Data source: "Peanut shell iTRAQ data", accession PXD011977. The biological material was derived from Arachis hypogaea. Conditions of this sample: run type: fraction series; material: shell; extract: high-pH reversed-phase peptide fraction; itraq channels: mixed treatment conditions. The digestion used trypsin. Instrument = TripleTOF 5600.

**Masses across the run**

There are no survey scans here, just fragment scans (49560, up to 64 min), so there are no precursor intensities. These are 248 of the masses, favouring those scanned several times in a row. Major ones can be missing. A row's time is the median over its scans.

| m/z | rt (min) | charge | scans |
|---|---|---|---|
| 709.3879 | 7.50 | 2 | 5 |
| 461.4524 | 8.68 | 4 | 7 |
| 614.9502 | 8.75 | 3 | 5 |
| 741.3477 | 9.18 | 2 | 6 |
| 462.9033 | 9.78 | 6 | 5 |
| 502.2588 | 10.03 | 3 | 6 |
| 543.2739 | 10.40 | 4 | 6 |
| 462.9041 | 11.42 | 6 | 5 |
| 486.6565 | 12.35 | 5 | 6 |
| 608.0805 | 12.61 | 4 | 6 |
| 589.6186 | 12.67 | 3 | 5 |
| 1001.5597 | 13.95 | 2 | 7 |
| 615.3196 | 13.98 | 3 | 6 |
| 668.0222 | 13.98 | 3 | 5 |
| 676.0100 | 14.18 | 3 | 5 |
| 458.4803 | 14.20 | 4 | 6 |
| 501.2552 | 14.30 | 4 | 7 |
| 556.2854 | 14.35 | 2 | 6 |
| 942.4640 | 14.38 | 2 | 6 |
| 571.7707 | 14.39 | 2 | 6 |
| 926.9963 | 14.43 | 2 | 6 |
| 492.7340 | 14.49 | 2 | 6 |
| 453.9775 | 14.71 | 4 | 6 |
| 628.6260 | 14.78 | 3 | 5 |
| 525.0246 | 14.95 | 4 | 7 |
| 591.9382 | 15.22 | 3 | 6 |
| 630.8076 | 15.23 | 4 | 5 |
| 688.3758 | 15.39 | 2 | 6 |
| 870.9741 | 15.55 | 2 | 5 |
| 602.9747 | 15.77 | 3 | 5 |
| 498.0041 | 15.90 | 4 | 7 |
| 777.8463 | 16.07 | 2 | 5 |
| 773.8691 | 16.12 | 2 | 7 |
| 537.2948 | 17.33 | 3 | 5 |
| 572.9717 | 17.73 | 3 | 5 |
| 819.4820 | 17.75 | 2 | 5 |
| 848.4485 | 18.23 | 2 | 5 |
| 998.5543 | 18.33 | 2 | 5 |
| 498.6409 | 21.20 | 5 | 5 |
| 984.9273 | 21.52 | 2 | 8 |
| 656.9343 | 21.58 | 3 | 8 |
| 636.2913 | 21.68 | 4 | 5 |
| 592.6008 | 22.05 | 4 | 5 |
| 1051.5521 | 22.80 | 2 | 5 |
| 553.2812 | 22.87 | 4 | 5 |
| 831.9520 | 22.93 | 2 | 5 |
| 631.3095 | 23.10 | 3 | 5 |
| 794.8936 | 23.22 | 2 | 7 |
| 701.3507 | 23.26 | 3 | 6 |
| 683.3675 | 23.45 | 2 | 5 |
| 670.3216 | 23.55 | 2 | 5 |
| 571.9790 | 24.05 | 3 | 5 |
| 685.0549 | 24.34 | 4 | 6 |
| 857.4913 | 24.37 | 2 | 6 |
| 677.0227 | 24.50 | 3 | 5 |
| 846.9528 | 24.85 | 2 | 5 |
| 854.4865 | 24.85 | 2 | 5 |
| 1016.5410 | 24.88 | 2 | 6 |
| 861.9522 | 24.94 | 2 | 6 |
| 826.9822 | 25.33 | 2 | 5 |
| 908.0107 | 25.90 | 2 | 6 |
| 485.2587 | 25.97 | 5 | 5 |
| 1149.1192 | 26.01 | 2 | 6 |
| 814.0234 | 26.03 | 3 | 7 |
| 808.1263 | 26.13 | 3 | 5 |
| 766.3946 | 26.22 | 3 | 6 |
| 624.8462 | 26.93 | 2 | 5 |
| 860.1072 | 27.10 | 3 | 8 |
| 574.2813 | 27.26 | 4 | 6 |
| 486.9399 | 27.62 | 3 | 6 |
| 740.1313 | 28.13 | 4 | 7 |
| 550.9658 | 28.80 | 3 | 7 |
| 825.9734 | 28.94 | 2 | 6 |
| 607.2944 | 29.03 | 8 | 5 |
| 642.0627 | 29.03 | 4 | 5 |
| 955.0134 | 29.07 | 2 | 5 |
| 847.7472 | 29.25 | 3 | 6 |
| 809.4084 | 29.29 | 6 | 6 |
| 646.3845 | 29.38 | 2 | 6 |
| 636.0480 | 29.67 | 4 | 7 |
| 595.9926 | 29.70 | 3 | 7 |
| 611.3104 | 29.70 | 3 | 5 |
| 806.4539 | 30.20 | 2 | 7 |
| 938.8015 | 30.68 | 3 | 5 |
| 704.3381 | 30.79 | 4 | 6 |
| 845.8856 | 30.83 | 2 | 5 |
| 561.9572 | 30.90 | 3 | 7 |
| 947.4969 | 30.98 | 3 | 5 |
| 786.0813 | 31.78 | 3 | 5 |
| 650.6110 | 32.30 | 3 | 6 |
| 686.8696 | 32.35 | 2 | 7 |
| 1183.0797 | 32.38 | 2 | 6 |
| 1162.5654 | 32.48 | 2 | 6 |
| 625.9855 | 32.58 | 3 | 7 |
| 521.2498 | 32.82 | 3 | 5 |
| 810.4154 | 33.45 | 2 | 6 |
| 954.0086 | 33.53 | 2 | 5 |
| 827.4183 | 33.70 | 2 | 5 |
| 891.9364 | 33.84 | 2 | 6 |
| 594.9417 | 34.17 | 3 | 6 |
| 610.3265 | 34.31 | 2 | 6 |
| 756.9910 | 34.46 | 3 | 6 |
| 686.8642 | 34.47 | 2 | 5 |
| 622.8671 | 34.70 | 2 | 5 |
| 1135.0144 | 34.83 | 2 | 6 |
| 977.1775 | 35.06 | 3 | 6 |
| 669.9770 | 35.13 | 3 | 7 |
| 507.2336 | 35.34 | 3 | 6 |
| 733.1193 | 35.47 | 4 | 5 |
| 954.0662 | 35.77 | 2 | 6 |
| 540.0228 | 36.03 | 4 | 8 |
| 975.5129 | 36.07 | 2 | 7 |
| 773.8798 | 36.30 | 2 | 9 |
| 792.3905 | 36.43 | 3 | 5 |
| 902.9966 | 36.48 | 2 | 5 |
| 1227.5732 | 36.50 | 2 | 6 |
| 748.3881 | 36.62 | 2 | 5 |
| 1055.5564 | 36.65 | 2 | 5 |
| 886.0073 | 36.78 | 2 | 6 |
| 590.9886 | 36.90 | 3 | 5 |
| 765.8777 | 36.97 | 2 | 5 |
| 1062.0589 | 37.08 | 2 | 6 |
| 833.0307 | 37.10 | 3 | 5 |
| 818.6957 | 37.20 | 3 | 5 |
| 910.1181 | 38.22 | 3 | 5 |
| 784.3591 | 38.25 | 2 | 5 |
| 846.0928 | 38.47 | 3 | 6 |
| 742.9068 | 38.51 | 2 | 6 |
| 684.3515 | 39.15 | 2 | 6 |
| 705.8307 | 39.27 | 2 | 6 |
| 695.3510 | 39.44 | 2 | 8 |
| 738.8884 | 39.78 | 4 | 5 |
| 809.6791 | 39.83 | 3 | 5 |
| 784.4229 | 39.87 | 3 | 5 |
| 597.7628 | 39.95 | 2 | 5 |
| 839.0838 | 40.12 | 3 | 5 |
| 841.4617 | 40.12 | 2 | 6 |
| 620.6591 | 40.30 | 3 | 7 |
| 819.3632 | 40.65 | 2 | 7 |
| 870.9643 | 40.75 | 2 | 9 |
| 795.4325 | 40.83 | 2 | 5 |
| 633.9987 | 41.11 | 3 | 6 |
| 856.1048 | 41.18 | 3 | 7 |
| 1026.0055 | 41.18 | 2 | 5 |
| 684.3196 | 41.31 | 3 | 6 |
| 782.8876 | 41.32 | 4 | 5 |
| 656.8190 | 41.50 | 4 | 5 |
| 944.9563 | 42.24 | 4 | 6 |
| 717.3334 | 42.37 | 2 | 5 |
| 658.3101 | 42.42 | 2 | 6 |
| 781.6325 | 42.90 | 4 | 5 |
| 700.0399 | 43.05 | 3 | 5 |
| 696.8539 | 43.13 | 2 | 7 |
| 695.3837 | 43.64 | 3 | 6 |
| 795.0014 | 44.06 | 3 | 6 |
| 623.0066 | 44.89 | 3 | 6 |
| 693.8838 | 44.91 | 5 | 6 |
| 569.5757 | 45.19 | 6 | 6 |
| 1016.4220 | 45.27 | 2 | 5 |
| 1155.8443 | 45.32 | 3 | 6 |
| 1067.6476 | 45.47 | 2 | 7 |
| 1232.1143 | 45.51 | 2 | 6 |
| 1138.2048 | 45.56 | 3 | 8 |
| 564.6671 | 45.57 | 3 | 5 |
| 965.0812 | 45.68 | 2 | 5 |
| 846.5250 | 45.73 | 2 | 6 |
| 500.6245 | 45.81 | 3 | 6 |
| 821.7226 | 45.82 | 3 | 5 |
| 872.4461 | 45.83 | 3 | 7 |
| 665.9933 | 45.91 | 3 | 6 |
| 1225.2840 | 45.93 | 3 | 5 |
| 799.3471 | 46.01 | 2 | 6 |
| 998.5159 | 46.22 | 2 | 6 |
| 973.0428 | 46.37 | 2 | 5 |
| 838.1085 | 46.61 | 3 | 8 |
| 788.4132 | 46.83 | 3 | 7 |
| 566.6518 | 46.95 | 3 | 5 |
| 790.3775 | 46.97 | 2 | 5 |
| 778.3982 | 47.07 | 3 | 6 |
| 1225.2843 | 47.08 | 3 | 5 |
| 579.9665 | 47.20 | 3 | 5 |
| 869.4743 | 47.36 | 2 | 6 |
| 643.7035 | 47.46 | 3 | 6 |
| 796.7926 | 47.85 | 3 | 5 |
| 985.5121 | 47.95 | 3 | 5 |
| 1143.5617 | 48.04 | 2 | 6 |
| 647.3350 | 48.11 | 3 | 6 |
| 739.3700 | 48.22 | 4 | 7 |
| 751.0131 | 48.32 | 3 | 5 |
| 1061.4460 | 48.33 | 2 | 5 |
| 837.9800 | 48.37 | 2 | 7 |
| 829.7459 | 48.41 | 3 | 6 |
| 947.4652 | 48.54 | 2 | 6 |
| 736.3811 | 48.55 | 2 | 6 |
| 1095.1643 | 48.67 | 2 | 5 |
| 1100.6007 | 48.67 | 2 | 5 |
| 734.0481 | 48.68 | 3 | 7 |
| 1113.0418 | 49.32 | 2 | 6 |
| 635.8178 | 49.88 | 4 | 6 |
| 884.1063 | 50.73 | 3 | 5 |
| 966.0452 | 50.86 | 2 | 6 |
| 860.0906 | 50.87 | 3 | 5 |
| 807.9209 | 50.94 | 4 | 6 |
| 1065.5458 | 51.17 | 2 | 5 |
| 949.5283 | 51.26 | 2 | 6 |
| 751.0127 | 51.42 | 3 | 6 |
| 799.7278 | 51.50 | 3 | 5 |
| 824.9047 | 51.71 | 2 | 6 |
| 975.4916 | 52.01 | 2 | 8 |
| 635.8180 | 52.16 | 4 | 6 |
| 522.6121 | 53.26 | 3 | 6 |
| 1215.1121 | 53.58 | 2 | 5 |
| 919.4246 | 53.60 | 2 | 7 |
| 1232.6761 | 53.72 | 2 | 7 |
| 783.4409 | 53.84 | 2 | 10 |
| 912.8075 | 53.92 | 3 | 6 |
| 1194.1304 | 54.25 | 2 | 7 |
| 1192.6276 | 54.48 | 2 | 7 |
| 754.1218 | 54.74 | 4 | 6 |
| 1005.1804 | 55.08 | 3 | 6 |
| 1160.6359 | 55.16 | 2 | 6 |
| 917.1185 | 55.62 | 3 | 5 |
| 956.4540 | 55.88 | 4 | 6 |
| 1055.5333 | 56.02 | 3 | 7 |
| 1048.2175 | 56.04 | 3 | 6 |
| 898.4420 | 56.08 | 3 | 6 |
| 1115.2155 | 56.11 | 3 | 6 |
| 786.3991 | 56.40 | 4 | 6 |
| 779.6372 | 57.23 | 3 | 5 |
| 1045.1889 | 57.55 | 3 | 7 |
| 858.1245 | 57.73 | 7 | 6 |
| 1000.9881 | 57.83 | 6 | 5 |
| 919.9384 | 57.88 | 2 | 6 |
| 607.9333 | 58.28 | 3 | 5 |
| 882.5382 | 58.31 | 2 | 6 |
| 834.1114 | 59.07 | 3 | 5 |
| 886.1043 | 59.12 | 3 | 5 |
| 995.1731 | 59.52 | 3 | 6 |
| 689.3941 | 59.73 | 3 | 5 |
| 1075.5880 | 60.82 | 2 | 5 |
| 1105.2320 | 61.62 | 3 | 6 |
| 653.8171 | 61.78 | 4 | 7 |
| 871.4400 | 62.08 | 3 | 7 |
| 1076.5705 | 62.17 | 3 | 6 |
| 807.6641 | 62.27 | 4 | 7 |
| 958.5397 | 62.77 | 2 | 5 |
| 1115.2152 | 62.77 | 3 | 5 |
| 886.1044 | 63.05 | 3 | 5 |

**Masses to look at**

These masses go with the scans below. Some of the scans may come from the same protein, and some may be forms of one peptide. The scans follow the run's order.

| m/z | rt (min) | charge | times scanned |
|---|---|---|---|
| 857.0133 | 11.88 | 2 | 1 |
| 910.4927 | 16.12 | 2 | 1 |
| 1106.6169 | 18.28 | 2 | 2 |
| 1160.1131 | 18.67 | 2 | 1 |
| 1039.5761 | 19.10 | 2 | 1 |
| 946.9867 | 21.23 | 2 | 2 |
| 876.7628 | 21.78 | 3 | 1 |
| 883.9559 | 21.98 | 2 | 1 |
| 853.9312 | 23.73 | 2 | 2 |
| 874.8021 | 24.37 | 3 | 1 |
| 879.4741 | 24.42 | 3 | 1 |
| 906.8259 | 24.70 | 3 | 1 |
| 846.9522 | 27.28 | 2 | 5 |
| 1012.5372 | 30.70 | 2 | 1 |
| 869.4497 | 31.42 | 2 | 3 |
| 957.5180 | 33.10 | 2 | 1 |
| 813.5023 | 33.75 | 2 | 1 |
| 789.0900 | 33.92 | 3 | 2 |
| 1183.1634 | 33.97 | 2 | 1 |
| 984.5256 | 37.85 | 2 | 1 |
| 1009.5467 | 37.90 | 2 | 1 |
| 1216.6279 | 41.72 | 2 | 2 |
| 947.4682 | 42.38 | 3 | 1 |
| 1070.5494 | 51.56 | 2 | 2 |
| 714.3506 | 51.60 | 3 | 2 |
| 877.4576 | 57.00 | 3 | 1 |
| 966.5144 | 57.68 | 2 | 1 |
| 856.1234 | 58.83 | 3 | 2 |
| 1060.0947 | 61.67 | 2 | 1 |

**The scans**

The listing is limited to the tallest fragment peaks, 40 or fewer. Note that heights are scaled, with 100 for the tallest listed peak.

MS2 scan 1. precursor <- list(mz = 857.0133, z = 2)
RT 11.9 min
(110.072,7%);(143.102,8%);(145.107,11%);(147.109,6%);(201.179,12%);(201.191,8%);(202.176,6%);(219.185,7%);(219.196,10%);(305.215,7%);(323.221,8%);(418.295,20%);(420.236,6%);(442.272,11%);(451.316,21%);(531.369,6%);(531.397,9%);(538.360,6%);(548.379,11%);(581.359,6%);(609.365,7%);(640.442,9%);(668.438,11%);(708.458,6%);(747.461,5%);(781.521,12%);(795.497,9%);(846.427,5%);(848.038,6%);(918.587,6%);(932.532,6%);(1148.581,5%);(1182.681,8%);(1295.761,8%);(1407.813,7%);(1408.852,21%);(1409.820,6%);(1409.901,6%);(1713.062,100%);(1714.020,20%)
Ions assigned:
y1	451.316
y2	538.360
y3	609.365
y4	708.458
y5	795.497
y6	932.532
y8	1182.681
y9	1295.761
b1	418.295
b2	531.369
b3	668.438
b4	781.521
b5	918.587
a3	640.442
p-H2O++	848.038
p	1713.062
Imm-H	110.072
intact tag	305.215
Possible sequences:
1. [iTRAQ8plex]-LLHLHSVASK[iTRAQ8plex] (99%)

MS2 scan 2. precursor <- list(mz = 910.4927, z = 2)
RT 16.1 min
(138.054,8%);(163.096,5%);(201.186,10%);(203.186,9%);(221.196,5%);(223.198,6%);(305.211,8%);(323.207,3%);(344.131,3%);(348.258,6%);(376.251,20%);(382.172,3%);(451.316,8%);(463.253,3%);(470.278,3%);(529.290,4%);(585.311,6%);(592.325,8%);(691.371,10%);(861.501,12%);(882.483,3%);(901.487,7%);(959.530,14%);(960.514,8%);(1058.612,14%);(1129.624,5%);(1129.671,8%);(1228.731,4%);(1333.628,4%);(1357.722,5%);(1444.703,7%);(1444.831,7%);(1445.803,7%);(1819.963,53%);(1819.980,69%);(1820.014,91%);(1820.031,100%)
Ions assigned:
y11	959.530
y12	1058.612
y13	1129.624
y14	1228.731
y15	1357.722
y16	1444.831
b1	376.251
b3	592.325
b4	691.371
b6	861.501
b14	1445.803
a1	348.258
p-H2O++	901.487
p	1820.031
intact tag	305.211
Possible sequences:
1. [iTRAQ8plex]-ASEVAVGGGGVSVAVTR (90%)

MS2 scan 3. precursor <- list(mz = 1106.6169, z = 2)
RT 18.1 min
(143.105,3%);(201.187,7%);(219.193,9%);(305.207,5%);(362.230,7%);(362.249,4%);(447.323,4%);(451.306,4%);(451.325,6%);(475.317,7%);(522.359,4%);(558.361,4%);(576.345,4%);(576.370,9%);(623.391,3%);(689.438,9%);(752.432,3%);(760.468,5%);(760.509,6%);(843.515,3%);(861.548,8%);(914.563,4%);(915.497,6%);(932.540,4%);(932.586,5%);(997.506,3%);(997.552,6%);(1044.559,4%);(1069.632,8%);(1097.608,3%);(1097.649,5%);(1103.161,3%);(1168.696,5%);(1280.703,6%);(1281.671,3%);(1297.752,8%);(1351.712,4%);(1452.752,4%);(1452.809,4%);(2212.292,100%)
Ions assigned:
y1	451.325
y2	522.359
y3	623.391
y4	752.432
y5	915.497
y6	1044.559
y8	1280.703
y9	1351.712
y10	1452.752
b1	362.230
b2	475.317
b3	576.370
b4	689.438
b5	760.468
b6	861.548
b7	932.586
b8	1069.632
b9	1168.696
b10	1297.752
b3-H2O	558.361
b6-H2O	843.515
b7-H2O	914.563
a2	447.323
p-H2O++	1097.608
intact tag	305.207
Possible sequences:
1. [iTRAQ8plex]-GITIATAHVEYETAK[iTRAQ8plex] (99%)

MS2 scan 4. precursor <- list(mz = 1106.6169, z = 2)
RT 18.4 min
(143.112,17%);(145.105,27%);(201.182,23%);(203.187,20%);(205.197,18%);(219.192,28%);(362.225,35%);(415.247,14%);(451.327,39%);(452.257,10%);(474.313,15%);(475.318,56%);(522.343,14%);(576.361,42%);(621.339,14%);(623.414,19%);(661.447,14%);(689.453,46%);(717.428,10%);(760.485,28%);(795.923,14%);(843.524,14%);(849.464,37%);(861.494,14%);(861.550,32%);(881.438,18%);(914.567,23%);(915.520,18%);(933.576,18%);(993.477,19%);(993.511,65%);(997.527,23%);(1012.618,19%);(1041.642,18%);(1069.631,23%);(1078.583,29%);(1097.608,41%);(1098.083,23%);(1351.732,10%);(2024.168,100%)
Same precursor as scan 3 and at about the same time. Recurring here: that scan's b2, b3, b4, b5, b6, b8, y1 and y9.
Ions assigned:
y1	451.327
y2	522.343
y3	623.414
y5	915.520
y9	1351.732
b1	362.225
b2	475.318
b3	576.361
b4	689.453
b5	760.485
b6	861.550
b8	1069.631
b14++	881.438
b6-H2O	843.524
b7-H2O	914.567
a4	661.447
a8	1041.642
p-H2O++	1097.608
p-NH3++	1098.083
Possible sequences:
1. [iTRAQ8plex]-GITIATAHVEYETAK[iTRAQ8plex] (99%)

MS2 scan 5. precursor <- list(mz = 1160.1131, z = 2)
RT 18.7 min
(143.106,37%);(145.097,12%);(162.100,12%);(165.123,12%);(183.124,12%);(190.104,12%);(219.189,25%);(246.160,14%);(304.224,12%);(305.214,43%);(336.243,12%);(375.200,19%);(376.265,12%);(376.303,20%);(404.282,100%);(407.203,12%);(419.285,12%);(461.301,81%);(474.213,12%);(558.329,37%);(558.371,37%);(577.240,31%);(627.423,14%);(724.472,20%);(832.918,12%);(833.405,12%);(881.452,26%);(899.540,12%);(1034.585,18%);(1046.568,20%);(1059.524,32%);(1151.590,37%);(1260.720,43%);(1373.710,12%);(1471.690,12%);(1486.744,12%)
Ions assigned:
y2	246.160
y3	375.200
y5	577.240
y10	1059.524
y14	1373.710
y17++	832.918
y18++	881.452
b1	404.282
b2	461.301
b3	558.371
b11	1260.720
p-NH3++	1151.590
intact tag	305.214
Possible sequences:
1. [iTRAQ8plex]-VGPPPPPSGGLPGTLNSDEAR (90%)

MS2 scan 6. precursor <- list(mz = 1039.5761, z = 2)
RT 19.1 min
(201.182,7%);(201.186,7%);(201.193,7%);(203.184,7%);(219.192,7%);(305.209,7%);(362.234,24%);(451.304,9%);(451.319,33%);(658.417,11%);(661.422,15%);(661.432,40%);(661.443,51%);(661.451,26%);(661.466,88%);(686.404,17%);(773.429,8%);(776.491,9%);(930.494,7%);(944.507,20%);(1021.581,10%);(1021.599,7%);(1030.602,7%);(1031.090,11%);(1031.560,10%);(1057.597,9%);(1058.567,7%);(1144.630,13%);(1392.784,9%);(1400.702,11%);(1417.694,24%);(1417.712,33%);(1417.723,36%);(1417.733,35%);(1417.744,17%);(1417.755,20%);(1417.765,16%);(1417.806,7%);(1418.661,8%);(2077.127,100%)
Ions assigned:
y1	451.319
y3	661.451
y4	776.491
y7	1021.581
y11	1392.784
b1	362.234
b4	686.404
b7	944.507
b8	1057.597
b9	1144.630
b12	1417.723
b12-NH3	1400.702
a4	658.417
p-H2O++	1030.602
p-NH3++	1031.090
intact tag	305.209
Possible sequences:
1. [iTRAQ8plex]-GPNLSGNISGTDPLK[iTRAQ8plex] (99%)

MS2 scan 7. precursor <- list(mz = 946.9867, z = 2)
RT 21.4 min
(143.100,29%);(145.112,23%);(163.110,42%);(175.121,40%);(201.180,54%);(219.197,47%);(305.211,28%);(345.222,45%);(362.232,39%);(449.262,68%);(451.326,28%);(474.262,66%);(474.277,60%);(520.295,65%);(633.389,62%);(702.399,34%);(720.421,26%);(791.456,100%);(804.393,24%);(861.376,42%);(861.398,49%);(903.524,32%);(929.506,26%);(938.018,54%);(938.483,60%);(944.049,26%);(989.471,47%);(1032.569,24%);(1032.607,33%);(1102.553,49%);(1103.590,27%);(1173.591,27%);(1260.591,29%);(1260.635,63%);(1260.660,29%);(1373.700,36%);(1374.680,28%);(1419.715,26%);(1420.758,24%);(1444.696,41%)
Ions assigned:
y1	175.121
y3	345.222
y4	474.262
y7	804.393
y8	861.398
y9	989.471
y10	1102.553
y11	1173.591
y12	1260.635
y13	1373.700
y14	1444.696
b1	362.232
b2	449.262
b3	520.295
b4	633.389
b5	720.421
b6	791.456
b8	1032.607
b12	1419.715
b5-H2O	702.399
p-H2O++	938.018
p-NH3++	938.483
intact tag	305.211
Possible sequences:
1. [iTRAQ8plex]-GSALSALQGTNDEIGR (99%)

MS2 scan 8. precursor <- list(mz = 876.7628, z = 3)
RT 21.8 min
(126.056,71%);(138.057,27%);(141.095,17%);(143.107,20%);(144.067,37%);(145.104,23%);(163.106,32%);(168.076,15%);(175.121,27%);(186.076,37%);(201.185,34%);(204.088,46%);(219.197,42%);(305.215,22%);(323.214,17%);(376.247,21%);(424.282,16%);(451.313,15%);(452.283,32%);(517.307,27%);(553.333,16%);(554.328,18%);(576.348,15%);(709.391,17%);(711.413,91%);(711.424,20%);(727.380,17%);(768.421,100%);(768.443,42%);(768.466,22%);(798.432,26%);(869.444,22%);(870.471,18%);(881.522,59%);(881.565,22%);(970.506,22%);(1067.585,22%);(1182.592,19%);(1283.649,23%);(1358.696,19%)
Ions assigned: no ion series assigned
Possible sequences: no reliable match

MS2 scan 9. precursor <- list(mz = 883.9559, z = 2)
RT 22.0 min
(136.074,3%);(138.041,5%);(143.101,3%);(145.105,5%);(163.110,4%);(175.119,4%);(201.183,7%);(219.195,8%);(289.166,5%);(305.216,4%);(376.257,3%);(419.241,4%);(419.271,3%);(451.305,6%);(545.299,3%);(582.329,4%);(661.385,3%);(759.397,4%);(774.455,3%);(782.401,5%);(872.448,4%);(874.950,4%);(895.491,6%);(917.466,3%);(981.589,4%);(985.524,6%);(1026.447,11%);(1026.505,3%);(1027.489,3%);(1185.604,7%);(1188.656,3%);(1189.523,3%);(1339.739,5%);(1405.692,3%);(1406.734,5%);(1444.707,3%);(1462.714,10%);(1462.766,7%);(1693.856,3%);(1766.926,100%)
Ions assigned:
y1	175.119
y2	289.166
y6	759.397
y7	872.448
y8	985.524
y10	1185.604
y12	1405.692
b2	419.241
b3	582.329
b5	782.401
b6	895.491
p-H2O++	874.950
p	1766.926
Imm-Y	136.074
intact tag	305.216
Possible sequences:
1. [iTRAQ8plex]-GGYAEILNVQENR (99%)

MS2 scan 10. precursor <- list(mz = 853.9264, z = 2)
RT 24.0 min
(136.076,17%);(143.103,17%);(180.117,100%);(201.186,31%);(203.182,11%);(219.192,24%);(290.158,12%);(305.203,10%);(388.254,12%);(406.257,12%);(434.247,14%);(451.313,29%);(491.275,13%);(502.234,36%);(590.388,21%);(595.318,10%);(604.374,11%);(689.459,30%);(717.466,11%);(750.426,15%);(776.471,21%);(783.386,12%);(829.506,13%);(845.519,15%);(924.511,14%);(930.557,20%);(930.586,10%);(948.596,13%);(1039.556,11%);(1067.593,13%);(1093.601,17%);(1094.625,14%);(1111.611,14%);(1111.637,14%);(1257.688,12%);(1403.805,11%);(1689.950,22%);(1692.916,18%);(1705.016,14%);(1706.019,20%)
Ions assigned:
y1	451.313
y4	924.511
y5	1039.556
b1	406.257
b4	783.386
Imm-Y	136.076
Possible sequences:
1. [iTRAQ8plex]-TFDN[Deamidated]FYYK[iTRAQ8plex] (90%)

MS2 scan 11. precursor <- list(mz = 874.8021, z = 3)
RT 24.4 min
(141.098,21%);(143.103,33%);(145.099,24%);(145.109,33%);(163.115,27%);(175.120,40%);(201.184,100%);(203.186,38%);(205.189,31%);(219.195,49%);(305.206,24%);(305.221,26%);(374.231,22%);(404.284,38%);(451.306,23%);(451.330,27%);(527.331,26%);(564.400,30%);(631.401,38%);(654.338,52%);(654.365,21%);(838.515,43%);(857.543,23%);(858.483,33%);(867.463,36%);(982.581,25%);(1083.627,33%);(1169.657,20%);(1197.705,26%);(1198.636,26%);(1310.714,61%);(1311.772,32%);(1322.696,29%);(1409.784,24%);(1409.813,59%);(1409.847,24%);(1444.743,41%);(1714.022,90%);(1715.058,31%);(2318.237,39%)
Ions assigned:
y1	451.330
y2	564.400
y7	1169.657
b3	654.338
b5	867.463
intact tag	305.221
Possible sequences:
1. [iTRAQ8plex]-SFDVNK[iTRAQ8plex]PGFEVDDIK[iTRAQ8plex] (90%)

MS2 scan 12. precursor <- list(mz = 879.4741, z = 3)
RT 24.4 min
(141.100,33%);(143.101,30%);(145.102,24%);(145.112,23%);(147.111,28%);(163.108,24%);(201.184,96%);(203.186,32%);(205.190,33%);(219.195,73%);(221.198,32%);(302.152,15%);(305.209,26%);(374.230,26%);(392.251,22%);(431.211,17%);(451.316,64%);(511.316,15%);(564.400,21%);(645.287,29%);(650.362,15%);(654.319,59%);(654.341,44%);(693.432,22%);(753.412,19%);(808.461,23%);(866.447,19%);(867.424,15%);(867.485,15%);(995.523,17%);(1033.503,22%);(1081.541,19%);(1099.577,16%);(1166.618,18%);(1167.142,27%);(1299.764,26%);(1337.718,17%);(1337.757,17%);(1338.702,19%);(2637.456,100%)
Ions assigned:
y1	451.316
y2	564.400
y3	693.432
y4	808.461
y9	1337.718
b1	392.251
b3	654.341
b4	753.412
b5	867.424
b6	1299.764
b6++	650.362
y7-NH3	1166.618
a2	511.316
int(PGF)	302.152
int(PGFEVD)	645.287
intact tag	305.209
y9 M+1	1338.702
Possible sequences:
1. [iTRAQ8plex]-SFDVNK[iTRAQ8plex]PGFEVDEIK[iTRAQ8plex] (99%)

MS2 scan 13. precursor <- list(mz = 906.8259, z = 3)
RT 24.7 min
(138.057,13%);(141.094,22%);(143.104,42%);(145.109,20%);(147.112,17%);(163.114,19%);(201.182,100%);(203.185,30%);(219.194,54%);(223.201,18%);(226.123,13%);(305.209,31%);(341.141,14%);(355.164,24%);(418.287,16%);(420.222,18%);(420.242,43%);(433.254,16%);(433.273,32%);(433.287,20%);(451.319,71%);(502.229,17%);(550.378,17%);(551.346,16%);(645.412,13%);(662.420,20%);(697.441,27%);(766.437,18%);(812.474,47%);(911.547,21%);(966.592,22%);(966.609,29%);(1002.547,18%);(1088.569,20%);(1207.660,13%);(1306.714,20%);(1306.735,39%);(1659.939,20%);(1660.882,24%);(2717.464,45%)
Ions assigned:
y1	451.319
y2	550.378
y3	697.441
y4	812.474
y5	911.547
b1	433.273
b3	966.609
b6	1306.735
b8++	766.437
b9	1660.882
b12-H2O++	1002.547
int(PEN)	341.141
int(PQEF)	502.229
intact tag	305.209
Possible sequences:
1. [iTRAQ8plex]-QTK[iTRAQ8plex]PENPQEFVDFVK[iTRAQ8plex] (99%)

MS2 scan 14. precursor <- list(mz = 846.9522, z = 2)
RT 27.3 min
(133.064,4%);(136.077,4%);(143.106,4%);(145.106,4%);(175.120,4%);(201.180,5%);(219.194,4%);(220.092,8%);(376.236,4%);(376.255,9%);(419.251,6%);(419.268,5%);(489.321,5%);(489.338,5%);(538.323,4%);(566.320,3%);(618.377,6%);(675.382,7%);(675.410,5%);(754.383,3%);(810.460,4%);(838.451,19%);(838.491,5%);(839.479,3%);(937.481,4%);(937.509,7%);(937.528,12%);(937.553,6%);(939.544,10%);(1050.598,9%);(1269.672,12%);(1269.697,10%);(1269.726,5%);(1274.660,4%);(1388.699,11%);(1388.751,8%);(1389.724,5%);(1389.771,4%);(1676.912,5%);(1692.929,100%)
Ions assigned:
y1	175.120
y8	939.544
y11	1274.660
b1	419.251
b2	566.320
b4	754.383
b10-NH3	1388.699
a2	538.323
p-NH3++	838.451
p	1692.929
b10-NH3 M+1	1389.724
Possible sequences:
1. [iTRAQ8plex]-NFTSPPNMIVIR (90%)

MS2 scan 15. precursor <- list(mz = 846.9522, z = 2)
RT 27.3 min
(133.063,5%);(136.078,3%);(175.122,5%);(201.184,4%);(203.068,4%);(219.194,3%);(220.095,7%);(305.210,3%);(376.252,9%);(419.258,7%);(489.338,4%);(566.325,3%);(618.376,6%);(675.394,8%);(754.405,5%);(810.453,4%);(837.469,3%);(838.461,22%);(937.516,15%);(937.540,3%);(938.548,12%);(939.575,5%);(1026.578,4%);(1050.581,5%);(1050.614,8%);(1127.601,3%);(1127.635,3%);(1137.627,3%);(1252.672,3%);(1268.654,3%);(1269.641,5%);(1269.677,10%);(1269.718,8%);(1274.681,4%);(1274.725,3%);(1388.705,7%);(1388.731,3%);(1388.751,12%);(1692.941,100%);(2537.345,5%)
Same precursor as scan 14 and at about the same time. Shared peaks include that scan's b1, b2, y1 and y11.
Ions assigned:
y1	175.122
y9	1026.578
y10	1127.635
y11	1274.681
b1	419.258
b2	566.325
b4	754.405
b10-NH3	1388.731
p-NH3++	838.461
p	1692.941
intact tag	305.210
Possible sequences:
1. [iTRAQ8plex]-NFTSPPNMIVIR (90%)

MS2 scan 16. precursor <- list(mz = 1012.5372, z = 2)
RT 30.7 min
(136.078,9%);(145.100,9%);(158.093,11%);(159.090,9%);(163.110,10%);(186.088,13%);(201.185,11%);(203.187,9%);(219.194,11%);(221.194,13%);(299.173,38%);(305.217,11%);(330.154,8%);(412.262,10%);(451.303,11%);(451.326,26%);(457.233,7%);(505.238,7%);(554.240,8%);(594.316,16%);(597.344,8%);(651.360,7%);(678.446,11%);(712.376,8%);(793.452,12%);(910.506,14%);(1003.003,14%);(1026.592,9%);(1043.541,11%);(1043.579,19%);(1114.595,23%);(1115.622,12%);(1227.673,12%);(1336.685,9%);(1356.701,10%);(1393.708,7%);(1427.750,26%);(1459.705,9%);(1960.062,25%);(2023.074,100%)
Ions assigned:
y1	451.326
y3	678.446
y4	793.452
y6	1043.579
y7	1114.595
y8	1227.673
y9	1356.701
y10	1427.750
b2	186.088
b3	299.173
b4	412.262
b6	597.344
b9	910.506
b7-NH3	651.360
a2	158.093
Imm-Y	136.078
intact tag	305.217
Possible sequences:
1. NAIINAAELASYDQVK[iTRAQ8plex] (99%)

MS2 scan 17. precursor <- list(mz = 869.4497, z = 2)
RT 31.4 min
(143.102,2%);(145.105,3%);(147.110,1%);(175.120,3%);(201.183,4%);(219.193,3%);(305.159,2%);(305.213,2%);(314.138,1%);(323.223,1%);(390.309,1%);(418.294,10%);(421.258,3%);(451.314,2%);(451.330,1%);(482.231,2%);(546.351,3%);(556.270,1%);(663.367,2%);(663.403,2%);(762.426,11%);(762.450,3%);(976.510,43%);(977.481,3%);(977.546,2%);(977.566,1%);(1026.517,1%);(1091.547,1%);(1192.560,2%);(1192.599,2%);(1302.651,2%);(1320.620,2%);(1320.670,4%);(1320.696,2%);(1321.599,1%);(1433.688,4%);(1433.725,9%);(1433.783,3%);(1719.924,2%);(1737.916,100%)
Ions assigned:
y1	175.120
y3	421.258
y5	663.367
y8	976.510
y9	1091.547
y10	1192.599
y11	1320.620
b1	418.294
b2	546.351
b4	762.426
y2-NH3	305.159
y11-H2O	1302.651
a1	390.309
p	1737.916
int(TDP)	314.138
intact tag	305.213
Possible sequences:
1. [iTRAQ8plex]-LQTDPSELEVFR (99%)

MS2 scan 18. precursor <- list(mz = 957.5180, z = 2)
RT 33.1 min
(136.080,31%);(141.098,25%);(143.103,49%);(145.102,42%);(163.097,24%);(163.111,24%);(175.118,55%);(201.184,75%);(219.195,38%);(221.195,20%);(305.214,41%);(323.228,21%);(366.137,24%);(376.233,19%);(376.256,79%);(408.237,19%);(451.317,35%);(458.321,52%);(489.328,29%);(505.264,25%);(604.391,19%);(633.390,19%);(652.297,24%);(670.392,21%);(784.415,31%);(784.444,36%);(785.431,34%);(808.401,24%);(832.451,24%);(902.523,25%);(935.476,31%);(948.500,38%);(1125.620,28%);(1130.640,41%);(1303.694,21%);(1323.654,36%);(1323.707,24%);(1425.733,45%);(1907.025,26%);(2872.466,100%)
Ions assigned:
y1	175.118
y4	458.321
y6	670.392
y7	784.444
y10	1125.620
y13	1425.733
b1	376.256
b2	489.328
b6	902.523
b8	1130.640
b10-H2O	1323.707
p-H2O++	948.500
intact tag	305.214
Possible sequences:
1. [iTRAQ8plex]-AIGQDLLN[Deamidated]NPDLVAR (99%)

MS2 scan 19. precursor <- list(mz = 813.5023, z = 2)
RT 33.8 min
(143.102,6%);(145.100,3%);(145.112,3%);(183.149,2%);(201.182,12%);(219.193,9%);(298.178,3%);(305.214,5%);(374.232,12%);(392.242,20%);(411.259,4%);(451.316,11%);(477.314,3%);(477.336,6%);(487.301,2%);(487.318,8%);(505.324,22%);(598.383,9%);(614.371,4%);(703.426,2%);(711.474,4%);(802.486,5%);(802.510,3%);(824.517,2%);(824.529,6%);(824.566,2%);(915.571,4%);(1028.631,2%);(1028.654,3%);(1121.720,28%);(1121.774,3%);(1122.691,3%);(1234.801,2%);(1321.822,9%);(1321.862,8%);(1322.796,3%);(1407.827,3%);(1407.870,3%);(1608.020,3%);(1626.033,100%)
Ions assigned:
y1	451.316
y2	598.383
y3	711.474
y4	824.566
y7	1121.720
y8	1234.801
b1	392.242
b2	505.324
b4	703.426
b5	802.486
b6	915.571
b7	1028.654
b2-H2O	487.318
a2	477.336
p	1626.033
int(PTV)	298.178
int(IPTV)	411.259
intact tag	305.214
Possible sequences:
1. [iTRAQ8plex]-SIPTVIIFK[iTRAQ8plex] (99%)

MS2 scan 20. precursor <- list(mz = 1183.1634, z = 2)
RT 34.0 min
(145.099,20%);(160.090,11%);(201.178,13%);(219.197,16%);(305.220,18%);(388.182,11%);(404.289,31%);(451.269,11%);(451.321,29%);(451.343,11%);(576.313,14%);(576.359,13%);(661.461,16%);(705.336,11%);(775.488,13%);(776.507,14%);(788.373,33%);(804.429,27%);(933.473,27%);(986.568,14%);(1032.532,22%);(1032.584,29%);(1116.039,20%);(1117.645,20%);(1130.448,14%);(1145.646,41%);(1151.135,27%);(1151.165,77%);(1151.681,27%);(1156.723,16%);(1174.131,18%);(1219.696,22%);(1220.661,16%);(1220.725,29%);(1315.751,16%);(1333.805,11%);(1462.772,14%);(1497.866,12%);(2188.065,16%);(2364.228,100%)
Ions assigned:
y1	451.321
y3	661.461
y5	775.488
y9	1220.725
y10	1333.805
b1	404.289
b3	576.313
b5	804.429
b6	933.473
b7	1032.532
b8	1145.646
b10	1315.751
b11	1462.772
a8	1117.645
p-CH4SO++	1151.165
p-H2O++	1174.131
p-CH4SO++ M+1	1151.681
Possible sequences:
1. [iTRAQ8plex]-VGDEVEVLGLM[Oxidation]QGGPLK[iTRAQ8plex] (99%)

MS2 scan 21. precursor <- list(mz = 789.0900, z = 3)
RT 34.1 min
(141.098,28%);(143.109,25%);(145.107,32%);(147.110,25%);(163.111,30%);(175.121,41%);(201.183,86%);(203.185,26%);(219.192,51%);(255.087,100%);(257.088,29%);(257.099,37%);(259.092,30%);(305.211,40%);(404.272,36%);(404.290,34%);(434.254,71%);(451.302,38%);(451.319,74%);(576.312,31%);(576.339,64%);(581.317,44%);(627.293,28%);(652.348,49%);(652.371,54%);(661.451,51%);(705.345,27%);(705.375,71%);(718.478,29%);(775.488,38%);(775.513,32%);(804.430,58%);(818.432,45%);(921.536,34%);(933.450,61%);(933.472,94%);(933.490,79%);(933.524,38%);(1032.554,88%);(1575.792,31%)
The same neutral mass as scan 20, in a different charge state and at about the same time. The peaks in common include that scan's b5, b6, b7, y1, y3 and y5.
Ions assigned:
y1	451.319
y3	661.451
y4	718.478
y5	775.488
b1	404.272
b3	576.339
b4	705.375
b5	804.430
b6	933.490
b7	1032.554
intact tag	305.211
Possible sequences:
1. [iTRAQ8plex]-VGDEVEVLGLM[Oxidation]QGGPLK[iTRAQ8plex] (99%)

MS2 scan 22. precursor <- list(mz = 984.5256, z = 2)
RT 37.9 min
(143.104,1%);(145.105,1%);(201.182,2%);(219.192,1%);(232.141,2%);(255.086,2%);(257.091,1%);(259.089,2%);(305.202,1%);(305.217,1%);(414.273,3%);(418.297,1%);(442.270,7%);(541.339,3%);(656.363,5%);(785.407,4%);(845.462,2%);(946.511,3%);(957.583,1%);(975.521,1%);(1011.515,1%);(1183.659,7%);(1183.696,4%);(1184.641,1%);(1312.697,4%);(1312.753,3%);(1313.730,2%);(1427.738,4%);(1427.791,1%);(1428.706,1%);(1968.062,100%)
Ions assigned:
y2	232.141
y9	957.583
y11	1183.659
y12	1312.697
y13	1427.738
b1	442.270
b2	541.339
b3	656.363
b4	785.407
b6	1011.515
a1	414.273
p-H2O++	975.521
p	1968.062
intact tag	305.217
Possible sequences:
1. [iTRAQ8plex]-HVDEPELVSALLEGR (90%)

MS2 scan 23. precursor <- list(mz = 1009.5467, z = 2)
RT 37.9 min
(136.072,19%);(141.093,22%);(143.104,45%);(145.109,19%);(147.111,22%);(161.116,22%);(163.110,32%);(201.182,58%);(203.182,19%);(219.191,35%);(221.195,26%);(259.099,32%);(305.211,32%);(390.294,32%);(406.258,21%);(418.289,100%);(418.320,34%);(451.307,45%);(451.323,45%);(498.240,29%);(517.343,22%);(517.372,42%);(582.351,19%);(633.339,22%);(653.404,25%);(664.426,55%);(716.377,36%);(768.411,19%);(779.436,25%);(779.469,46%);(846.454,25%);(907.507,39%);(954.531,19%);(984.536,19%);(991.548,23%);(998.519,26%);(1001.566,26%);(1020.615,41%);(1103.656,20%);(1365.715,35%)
Ions assigned:
y1	451.323
y2	582.351
y3	653.404
y4	768.411
y6	998.519
b1	418.289
b2	517.372
b3	664.426
b4	779.469
b5	907.507
b6	1020.615
b9	1365.715
b7-H2O	1103.656
a1	390.294
intact tag	305.211
Possible sequences:
1. [iTRAQ8plex]-IVFDQLTEDAMK[iTRAQ8plex] (99%)

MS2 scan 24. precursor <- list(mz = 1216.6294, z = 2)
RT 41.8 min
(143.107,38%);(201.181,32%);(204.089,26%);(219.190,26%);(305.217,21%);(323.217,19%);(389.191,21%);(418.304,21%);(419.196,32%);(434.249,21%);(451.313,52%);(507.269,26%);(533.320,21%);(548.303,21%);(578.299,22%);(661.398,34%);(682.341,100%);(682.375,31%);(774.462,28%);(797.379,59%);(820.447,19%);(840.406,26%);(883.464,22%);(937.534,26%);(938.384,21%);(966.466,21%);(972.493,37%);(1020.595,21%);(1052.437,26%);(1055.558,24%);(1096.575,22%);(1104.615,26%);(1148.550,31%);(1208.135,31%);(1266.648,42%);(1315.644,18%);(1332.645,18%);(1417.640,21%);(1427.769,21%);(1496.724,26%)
Ions assigned:
y6	682.341
y9	966.466
b1	434.249
b2	548.303
b3	661.398
b4	774.462
b5	937.534
b8	1266.648
y5-NH3	578.299
y11-H2O	1148.550
b6-H2O	1020.595
p-NH3++	1208.135
Possible sequences:
1. [iTRAQ8plex]-ENLLYTEVAEGINSYGVTR (90%)

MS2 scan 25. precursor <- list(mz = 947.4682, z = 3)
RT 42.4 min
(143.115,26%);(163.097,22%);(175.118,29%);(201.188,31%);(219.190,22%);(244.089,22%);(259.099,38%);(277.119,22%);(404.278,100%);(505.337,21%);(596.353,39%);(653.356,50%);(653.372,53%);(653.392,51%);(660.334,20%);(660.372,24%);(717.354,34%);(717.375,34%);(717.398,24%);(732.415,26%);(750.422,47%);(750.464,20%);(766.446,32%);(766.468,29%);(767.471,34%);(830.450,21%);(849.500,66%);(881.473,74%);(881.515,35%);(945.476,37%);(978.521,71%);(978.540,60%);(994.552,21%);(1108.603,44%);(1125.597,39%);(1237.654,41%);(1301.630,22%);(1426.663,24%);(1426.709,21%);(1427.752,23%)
Ions assigned:
y1	175.118
y6	660.334
y7	717.375
y8	830.450
y9	945.476
y12	1301.630
b1	404.278
b2	505.337
b5	750.422
b6	849.500
b7	978.540
b8	1125.597
b11	1426.709
y6-CH4SO	596.353
y7-CH4SO	653.372
y8-CH4SO	766.446
y9-CH4SO	881.473
y10-CH4SO	994.552
y11-CH4SO	1108.603
y12-CH4SO	1237.654
b5-H2O	732.415
Possible sequences:
1. [iTRAQ8plex]-VTSTGVEFEDGIENIDIGGPAM[Oxidation]IR (99%)

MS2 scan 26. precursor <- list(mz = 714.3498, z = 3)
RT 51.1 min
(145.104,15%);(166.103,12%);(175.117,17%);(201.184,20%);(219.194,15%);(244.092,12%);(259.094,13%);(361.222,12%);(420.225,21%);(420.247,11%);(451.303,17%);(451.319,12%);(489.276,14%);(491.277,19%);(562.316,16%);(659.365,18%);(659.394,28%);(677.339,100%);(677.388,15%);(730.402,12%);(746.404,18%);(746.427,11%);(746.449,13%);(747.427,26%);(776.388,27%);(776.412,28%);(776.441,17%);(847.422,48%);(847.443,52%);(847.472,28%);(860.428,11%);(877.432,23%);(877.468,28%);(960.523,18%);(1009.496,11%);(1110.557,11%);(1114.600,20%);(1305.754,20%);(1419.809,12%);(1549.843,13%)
Ions assigned:
y1	175.117
y3	361.222
y4	489.276
y6	659.394
y7	746.427
y8	877.468
b1	420.247
b2	491.277
b3	562.316
b4	677.339
b5	776.412
b6	847.443
b7	960.523
y8-NH3	860.428
b9-H2O	1114.600
y7 M+1	747.427
Possible sequences:
1. [iTRAQ8plex]-DAADVAIATMMSGIQVSR selected as M+1 (70%)

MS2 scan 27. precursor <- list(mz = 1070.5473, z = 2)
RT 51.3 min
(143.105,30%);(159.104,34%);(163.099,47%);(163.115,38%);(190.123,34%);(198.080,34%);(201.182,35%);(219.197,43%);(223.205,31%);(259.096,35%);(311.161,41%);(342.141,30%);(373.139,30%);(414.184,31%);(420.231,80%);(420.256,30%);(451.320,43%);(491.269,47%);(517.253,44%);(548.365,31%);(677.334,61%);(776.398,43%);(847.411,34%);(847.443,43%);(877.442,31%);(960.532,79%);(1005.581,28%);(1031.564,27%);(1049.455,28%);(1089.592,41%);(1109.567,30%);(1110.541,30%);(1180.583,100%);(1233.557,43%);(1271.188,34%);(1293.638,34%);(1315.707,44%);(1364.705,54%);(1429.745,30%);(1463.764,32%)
Ions assigned:
y8	877.442
y10	1109.567
y11	1180.583
y12	1293.638
y13	1364.705
y14	1463.764
b1	420.231
b2	491.269
b4	677.334
b5	776.398
b6	847.443
b7	960.532
b8	1031.564
Possible sequences:
1. [iTRAQ8plex]-DAADVAIATMMSGIQVSR (90%)

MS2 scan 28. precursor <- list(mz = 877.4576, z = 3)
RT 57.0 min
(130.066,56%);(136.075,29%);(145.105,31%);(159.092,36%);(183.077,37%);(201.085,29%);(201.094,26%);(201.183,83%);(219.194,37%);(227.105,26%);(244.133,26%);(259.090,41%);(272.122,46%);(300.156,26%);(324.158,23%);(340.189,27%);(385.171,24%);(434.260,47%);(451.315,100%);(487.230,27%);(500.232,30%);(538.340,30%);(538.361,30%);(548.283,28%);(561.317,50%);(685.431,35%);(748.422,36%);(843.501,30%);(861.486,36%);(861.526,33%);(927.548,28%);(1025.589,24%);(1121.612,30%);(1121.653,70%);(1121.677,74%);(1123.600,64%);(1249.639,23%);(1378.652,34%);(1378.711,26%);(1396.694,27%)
Ions assigned:
y1	451.315
y2	538.340
y3	685.431
y5	927.548
y7	1121.653
y7++	561.317
b1	434.260
b2	548.283
b4	748.422
b5	861.486
b7	1123.600
b9	1396.694
b5-H2O	843.501
b9-H2O	1378.711
int(PE)	227.105
int(PPE)	324.158
int(PEL)	340.189
Imm-W	159.092
Possible sequences:
1. [iTRAQ8plex]-ENLSLFDWSIPPELFSK[iTRAQ8plex] (99%)

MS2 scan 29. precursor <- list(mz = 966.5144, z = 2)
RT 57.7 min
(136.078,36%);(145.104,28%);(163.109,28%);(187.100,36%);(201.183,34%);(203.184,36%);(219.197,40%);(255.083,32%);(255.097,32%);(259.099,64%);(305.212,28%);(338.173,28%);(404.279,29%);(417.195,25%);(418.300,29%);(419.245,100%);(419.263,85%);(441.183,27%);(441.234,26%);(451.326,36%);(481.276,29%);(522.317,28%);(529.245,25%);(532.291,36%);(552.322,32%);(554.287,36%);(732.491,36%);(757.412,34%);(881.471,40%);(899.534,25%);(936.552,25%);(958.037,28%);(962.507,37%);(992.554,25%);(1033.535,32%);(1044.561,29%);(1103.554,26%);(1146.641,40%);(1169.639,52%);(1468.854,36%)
Ions assigned:
y8	962.507
y9	1033.535
y10	1146.641
y14++	757.412
b1	419.263
b6	899.534
p-NH3++	958.037
intact tag	305.212
Possible sequences:
1. [iTRAQ8plex]-NPGNVLAVMEELVSR (90%)

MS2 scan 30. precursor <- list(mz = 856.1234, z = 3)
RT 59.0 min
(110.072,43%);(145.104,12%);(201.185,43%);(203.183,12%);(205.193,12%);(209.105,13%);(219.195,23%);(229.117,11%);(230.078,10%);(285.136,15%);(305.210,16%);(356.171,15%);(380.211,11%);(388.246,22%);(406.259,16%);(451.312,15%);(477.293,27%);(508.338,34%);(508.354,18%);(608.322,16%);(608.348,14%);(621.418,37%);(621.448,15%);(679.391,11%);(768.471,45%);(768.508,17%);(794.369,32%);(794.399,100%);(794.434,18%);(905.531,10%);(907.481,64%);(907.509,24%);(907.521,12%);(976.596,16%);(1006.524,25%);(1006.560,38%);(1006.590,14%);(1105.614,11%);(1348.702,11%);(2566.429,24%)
Ions assigned:
y1	451.312
y2	508.338
y3	621.418
y4	768.508
y5	905.531
y6	976.596
y7	1105.614
b1	406.259
b2	477.293
b3	608.348
b4	679.391
b5	794.399
b6	907.481
b7	1006.560
b10	1348.702
p	2566.429
int(AH)	209.105
int(DL)	229.117
int(DN)	230.078
int(HF)	285.136
int(AHF)	356.171
Imm-H	110.072
intact tag	305.210
Possible sequences:
1. [iTRAQ8plex]-TAMADLVLDNLEAHFLGK[iTRAQ8plex] (99%)

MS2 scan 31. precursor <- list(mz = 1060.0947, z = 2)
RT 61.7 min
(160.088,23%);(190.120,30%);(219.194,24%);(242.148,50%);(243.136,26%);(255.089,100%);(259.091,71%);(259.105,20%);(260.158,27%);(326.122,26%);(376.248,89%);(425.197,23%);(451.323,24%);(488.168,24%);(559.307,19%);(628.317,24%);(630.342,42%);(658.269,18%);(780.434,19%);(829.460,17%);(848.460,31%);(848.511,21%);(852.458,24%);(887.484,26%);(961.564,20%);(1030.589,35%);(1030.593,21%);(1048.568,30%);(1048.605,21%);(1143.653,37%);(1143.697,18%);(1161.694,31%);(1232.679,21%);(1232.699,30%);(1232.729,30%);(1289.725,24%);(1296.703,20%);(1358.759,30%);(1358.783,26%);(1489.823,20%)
Ions assigned:
y2	260.158
y5	559.307
y6	630.342
y9	887.484
b1	376.248
b5	848.460
b6	961.564
b7	1048.605
b8	1161.694
b9	1232.729
b10	1289.725
b12	1489.823
y2-H2O	242.148
y2-NH3	243.136
b7-H2O	1030.589
b8-H2O	1143.653
b11-H2O	1358.759
Possible sequences:
1. [iTRAQ8plex]-APFEVLSLAGSIAN[Deamidated]ALQI (90%)

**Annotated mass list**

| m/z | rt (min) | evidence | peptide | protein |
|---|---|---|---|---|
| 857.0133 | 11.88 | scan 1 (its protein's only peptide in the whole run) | [iTRAQ8plex]-LLHLHSVASK[iTRAQ8plex] | Ferritin (A0A444YDN1) (rests on one peptide) |
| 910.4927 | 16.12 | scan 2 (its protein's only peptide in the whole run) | [iTRAQ8plex]-ASEVAVGGGGVSVAVTR | Uncharacterized protein (A0A444YJA2) (rests on one peptide) |
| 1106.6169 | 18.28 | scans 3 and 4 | [iTRAQ8plex]-GITIATAHVEYETAK[iTRAQ8plex] | Elongation factor Tu (A0A444YGW9) |
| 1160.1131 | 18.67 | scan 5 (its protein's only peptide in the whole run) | [iTRAQ8plex]-VGPPPPPSGGLPGTLNSDEAR | 16 kDa subunit of oxygen evolving system of photosystem II (A0A445EH87) (rests on one peptide) |
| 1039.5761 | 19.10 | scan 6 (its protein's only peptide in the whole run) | [iTRAQ8plex]-GPNLSGNISGTDPLK[iTRAQ8plex] | Metalloenzyme domain-containing protein (A0A445DAV0) (rests on one peptide) |
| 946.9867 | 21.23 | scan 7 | [iTRAQ8plex]-GSALSALQGTNDEIGR | Elongation factor Tu (A0A444YGW9) |
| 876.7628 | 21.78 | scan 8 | no label | - |
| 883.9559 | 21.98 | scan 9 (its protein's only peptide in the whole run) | [iTRAQ8plex]-GGYAEILNVQENR | MalT-like TPR region domain-containing protein (A0A445DG49) (rests on one peptide) |
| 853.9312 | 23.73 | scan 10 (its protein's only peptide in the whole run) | [iTRAQ8plex]-TFDN[Deamidated]FYYK[iTRAQ8plex] | Peroxidase (A0A445ETI3) (rests on one peptide) |
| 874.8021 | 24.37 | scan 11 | [iTRAQ8plex]-SFDVNK[iTRAQ8plex]PGFEVDDIK[iTRAQ8plex] | a variant or close relative of protein-synthesizing GTPase (A0A445D960) |
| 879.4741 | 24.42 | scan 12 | [iTRAQ8plex]-SFDVNK[iTRAQ8plex]PGFEVDEIK[iTRAQ8plex] | protein-synthesizing GTPase (A0A445D960) |
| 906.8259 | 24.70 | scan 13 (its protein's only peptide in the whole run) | [iTRAQ8plex]-QTK[iTRAQ8plex]PENPQEFVDFVK[iTRAQ8plex] | glutathione transferase (A0A444YMV2) (rests on one peptide) |
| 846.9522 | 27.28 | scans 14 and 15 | [iTRAQ8plex]-NFTSPPNMIVIR | protein-synthesizing GTPase (A0A445D960) |
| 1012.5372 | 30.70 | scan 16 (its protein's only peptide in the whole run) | NAIINAAELASYDQVK[iTRAQ8plex] | Mitochondrial uncoupling protein (A0A444ZNW3) (rests on one peptide) |
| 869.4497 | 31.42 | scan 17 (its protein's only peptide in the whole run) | [iTRAQ8plex]-LQTDPSELEVFR | Amidase domain-containing protein (A0A445BKB2) (rests on one peptide) |
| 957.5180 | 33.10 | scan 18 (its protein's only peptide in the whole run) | [iTRAQ8plex]-AIGQDLLN[Deamidated]NPDLVAR | chitinase (A0A445EU47) (rests on one peptide) |
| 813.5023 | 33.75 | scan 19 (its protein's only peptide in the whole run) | [iTRAQ8plex]-SIPTVIIFK[iTRAQ8plex] | Thioredoxin domain-containing protein (A0A444Y4E5) (rests on one peptide) |
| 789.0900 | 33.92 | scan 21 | [iTRAQ8plex]-VGDEVEVLGLM[Oxidation]QGGPLK[iTRAQ8plex] | Elongation factor Tu (A0A444YGW9) |
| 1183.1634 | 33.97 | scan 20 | [iTRAQ8plex]-VGDEVEVLGLM[Oxidation]QGGPLK[iTRAQ8plex] | Elongation factor Tu (A0A444YGW9) |
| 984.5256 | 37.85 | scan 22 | [iTRAQ8plex]-HVDEPELVSALLEGR | glyoxylate reductase (NADP(+)) (A0A444XCB6) |
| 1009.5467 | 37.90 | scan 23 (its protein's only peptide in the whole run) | [iTRAQ8plex]-IVFDQLTEDAMK[iTRAQ8plex] | OCRE domain-containing protein (A0A444WZ41) (rests on one peptide) |
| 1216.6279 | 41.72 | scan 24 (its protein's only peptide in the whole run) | [iTRAQ8plex]-ENLLYTEVAEGINSYGVTR | Semialdehyde dehydrogenase NAD-binding domain-containing protein (A0A445B796) (rests on one peptide) |
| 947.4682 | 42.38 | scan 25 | [iTRAQ8plex]-VTSTGVEFEDGIENIDIGGPAM[Oxidation]IR | MGS-like domain-containing protein (A0A444XA98) |
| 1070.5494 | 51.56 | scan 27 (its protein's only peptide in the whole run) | [iTRAQ8plex]-DAADVAIATMMSGIQVSR | D-lactate dehydrogenase (cytochrome) (A0A445CM21) (rests on one peptide) |
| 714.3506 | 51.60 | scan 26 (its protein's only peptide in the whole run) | [iTRAQ8plex]-DAADVAIATMMSGIQVSR selected as M+1 (uncertain) | D-lactate dehydrogenase (cytochrome) (A0A445CM21), if the peptide is right (rests on one peptide) |
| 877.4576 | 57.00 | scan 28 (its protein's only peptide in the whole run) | [iTRAQ8plex]-ENLSLFDWSIPPELFSK[iTRAQ8plex] | NADP-dependent oxidoreductase domain-containing protein (A0A444ZNF9) (rests on one peptide) |
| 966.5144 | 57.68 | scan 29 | [iTRAQ8plex]-NPGNVLAVMEELVSR | U3 small nucleolar RNA-associated protein 15 C-terminal domain-containing protein (A0A445E629) |
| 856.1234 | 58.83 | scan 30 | [iTRAQ8plex]-TAMADLVLDNLEAHFLGK[iTRAQ8plex] | glyoxylate reductase (NADP(+)) (A0A444XCB6) |
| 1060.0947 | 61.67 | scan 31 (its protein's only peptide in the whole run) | [iTRAQ8plex]-APFEVLSLAGSIAN[Deamidated]ALQI | ribose-phosphate diphosphokinase (A0A444YEU5) (rests on one peptide) |

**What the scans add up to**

- Scans 3, 4, 7, 20 and 21: 3 peptides of Elongation factor Tu (Ahy_B06g080075, A0A444YGW9). These scans cover residues 116-130, 229-244 and 297-313 of its 454 residues.
- Scans 11, 12, 14 and 15: 3 peptides of protein-synthesizing GTPase (Ahy_A05g025646, A0A445D960) or of its close relatives.
- Scans 22 and 30: 2 peptides of glyoxylate reductase (NADP(+)) (Ahy_B09g094879, A0A444XCB6). These scans cover residues 235-249 and 289-306 of its 313 residues.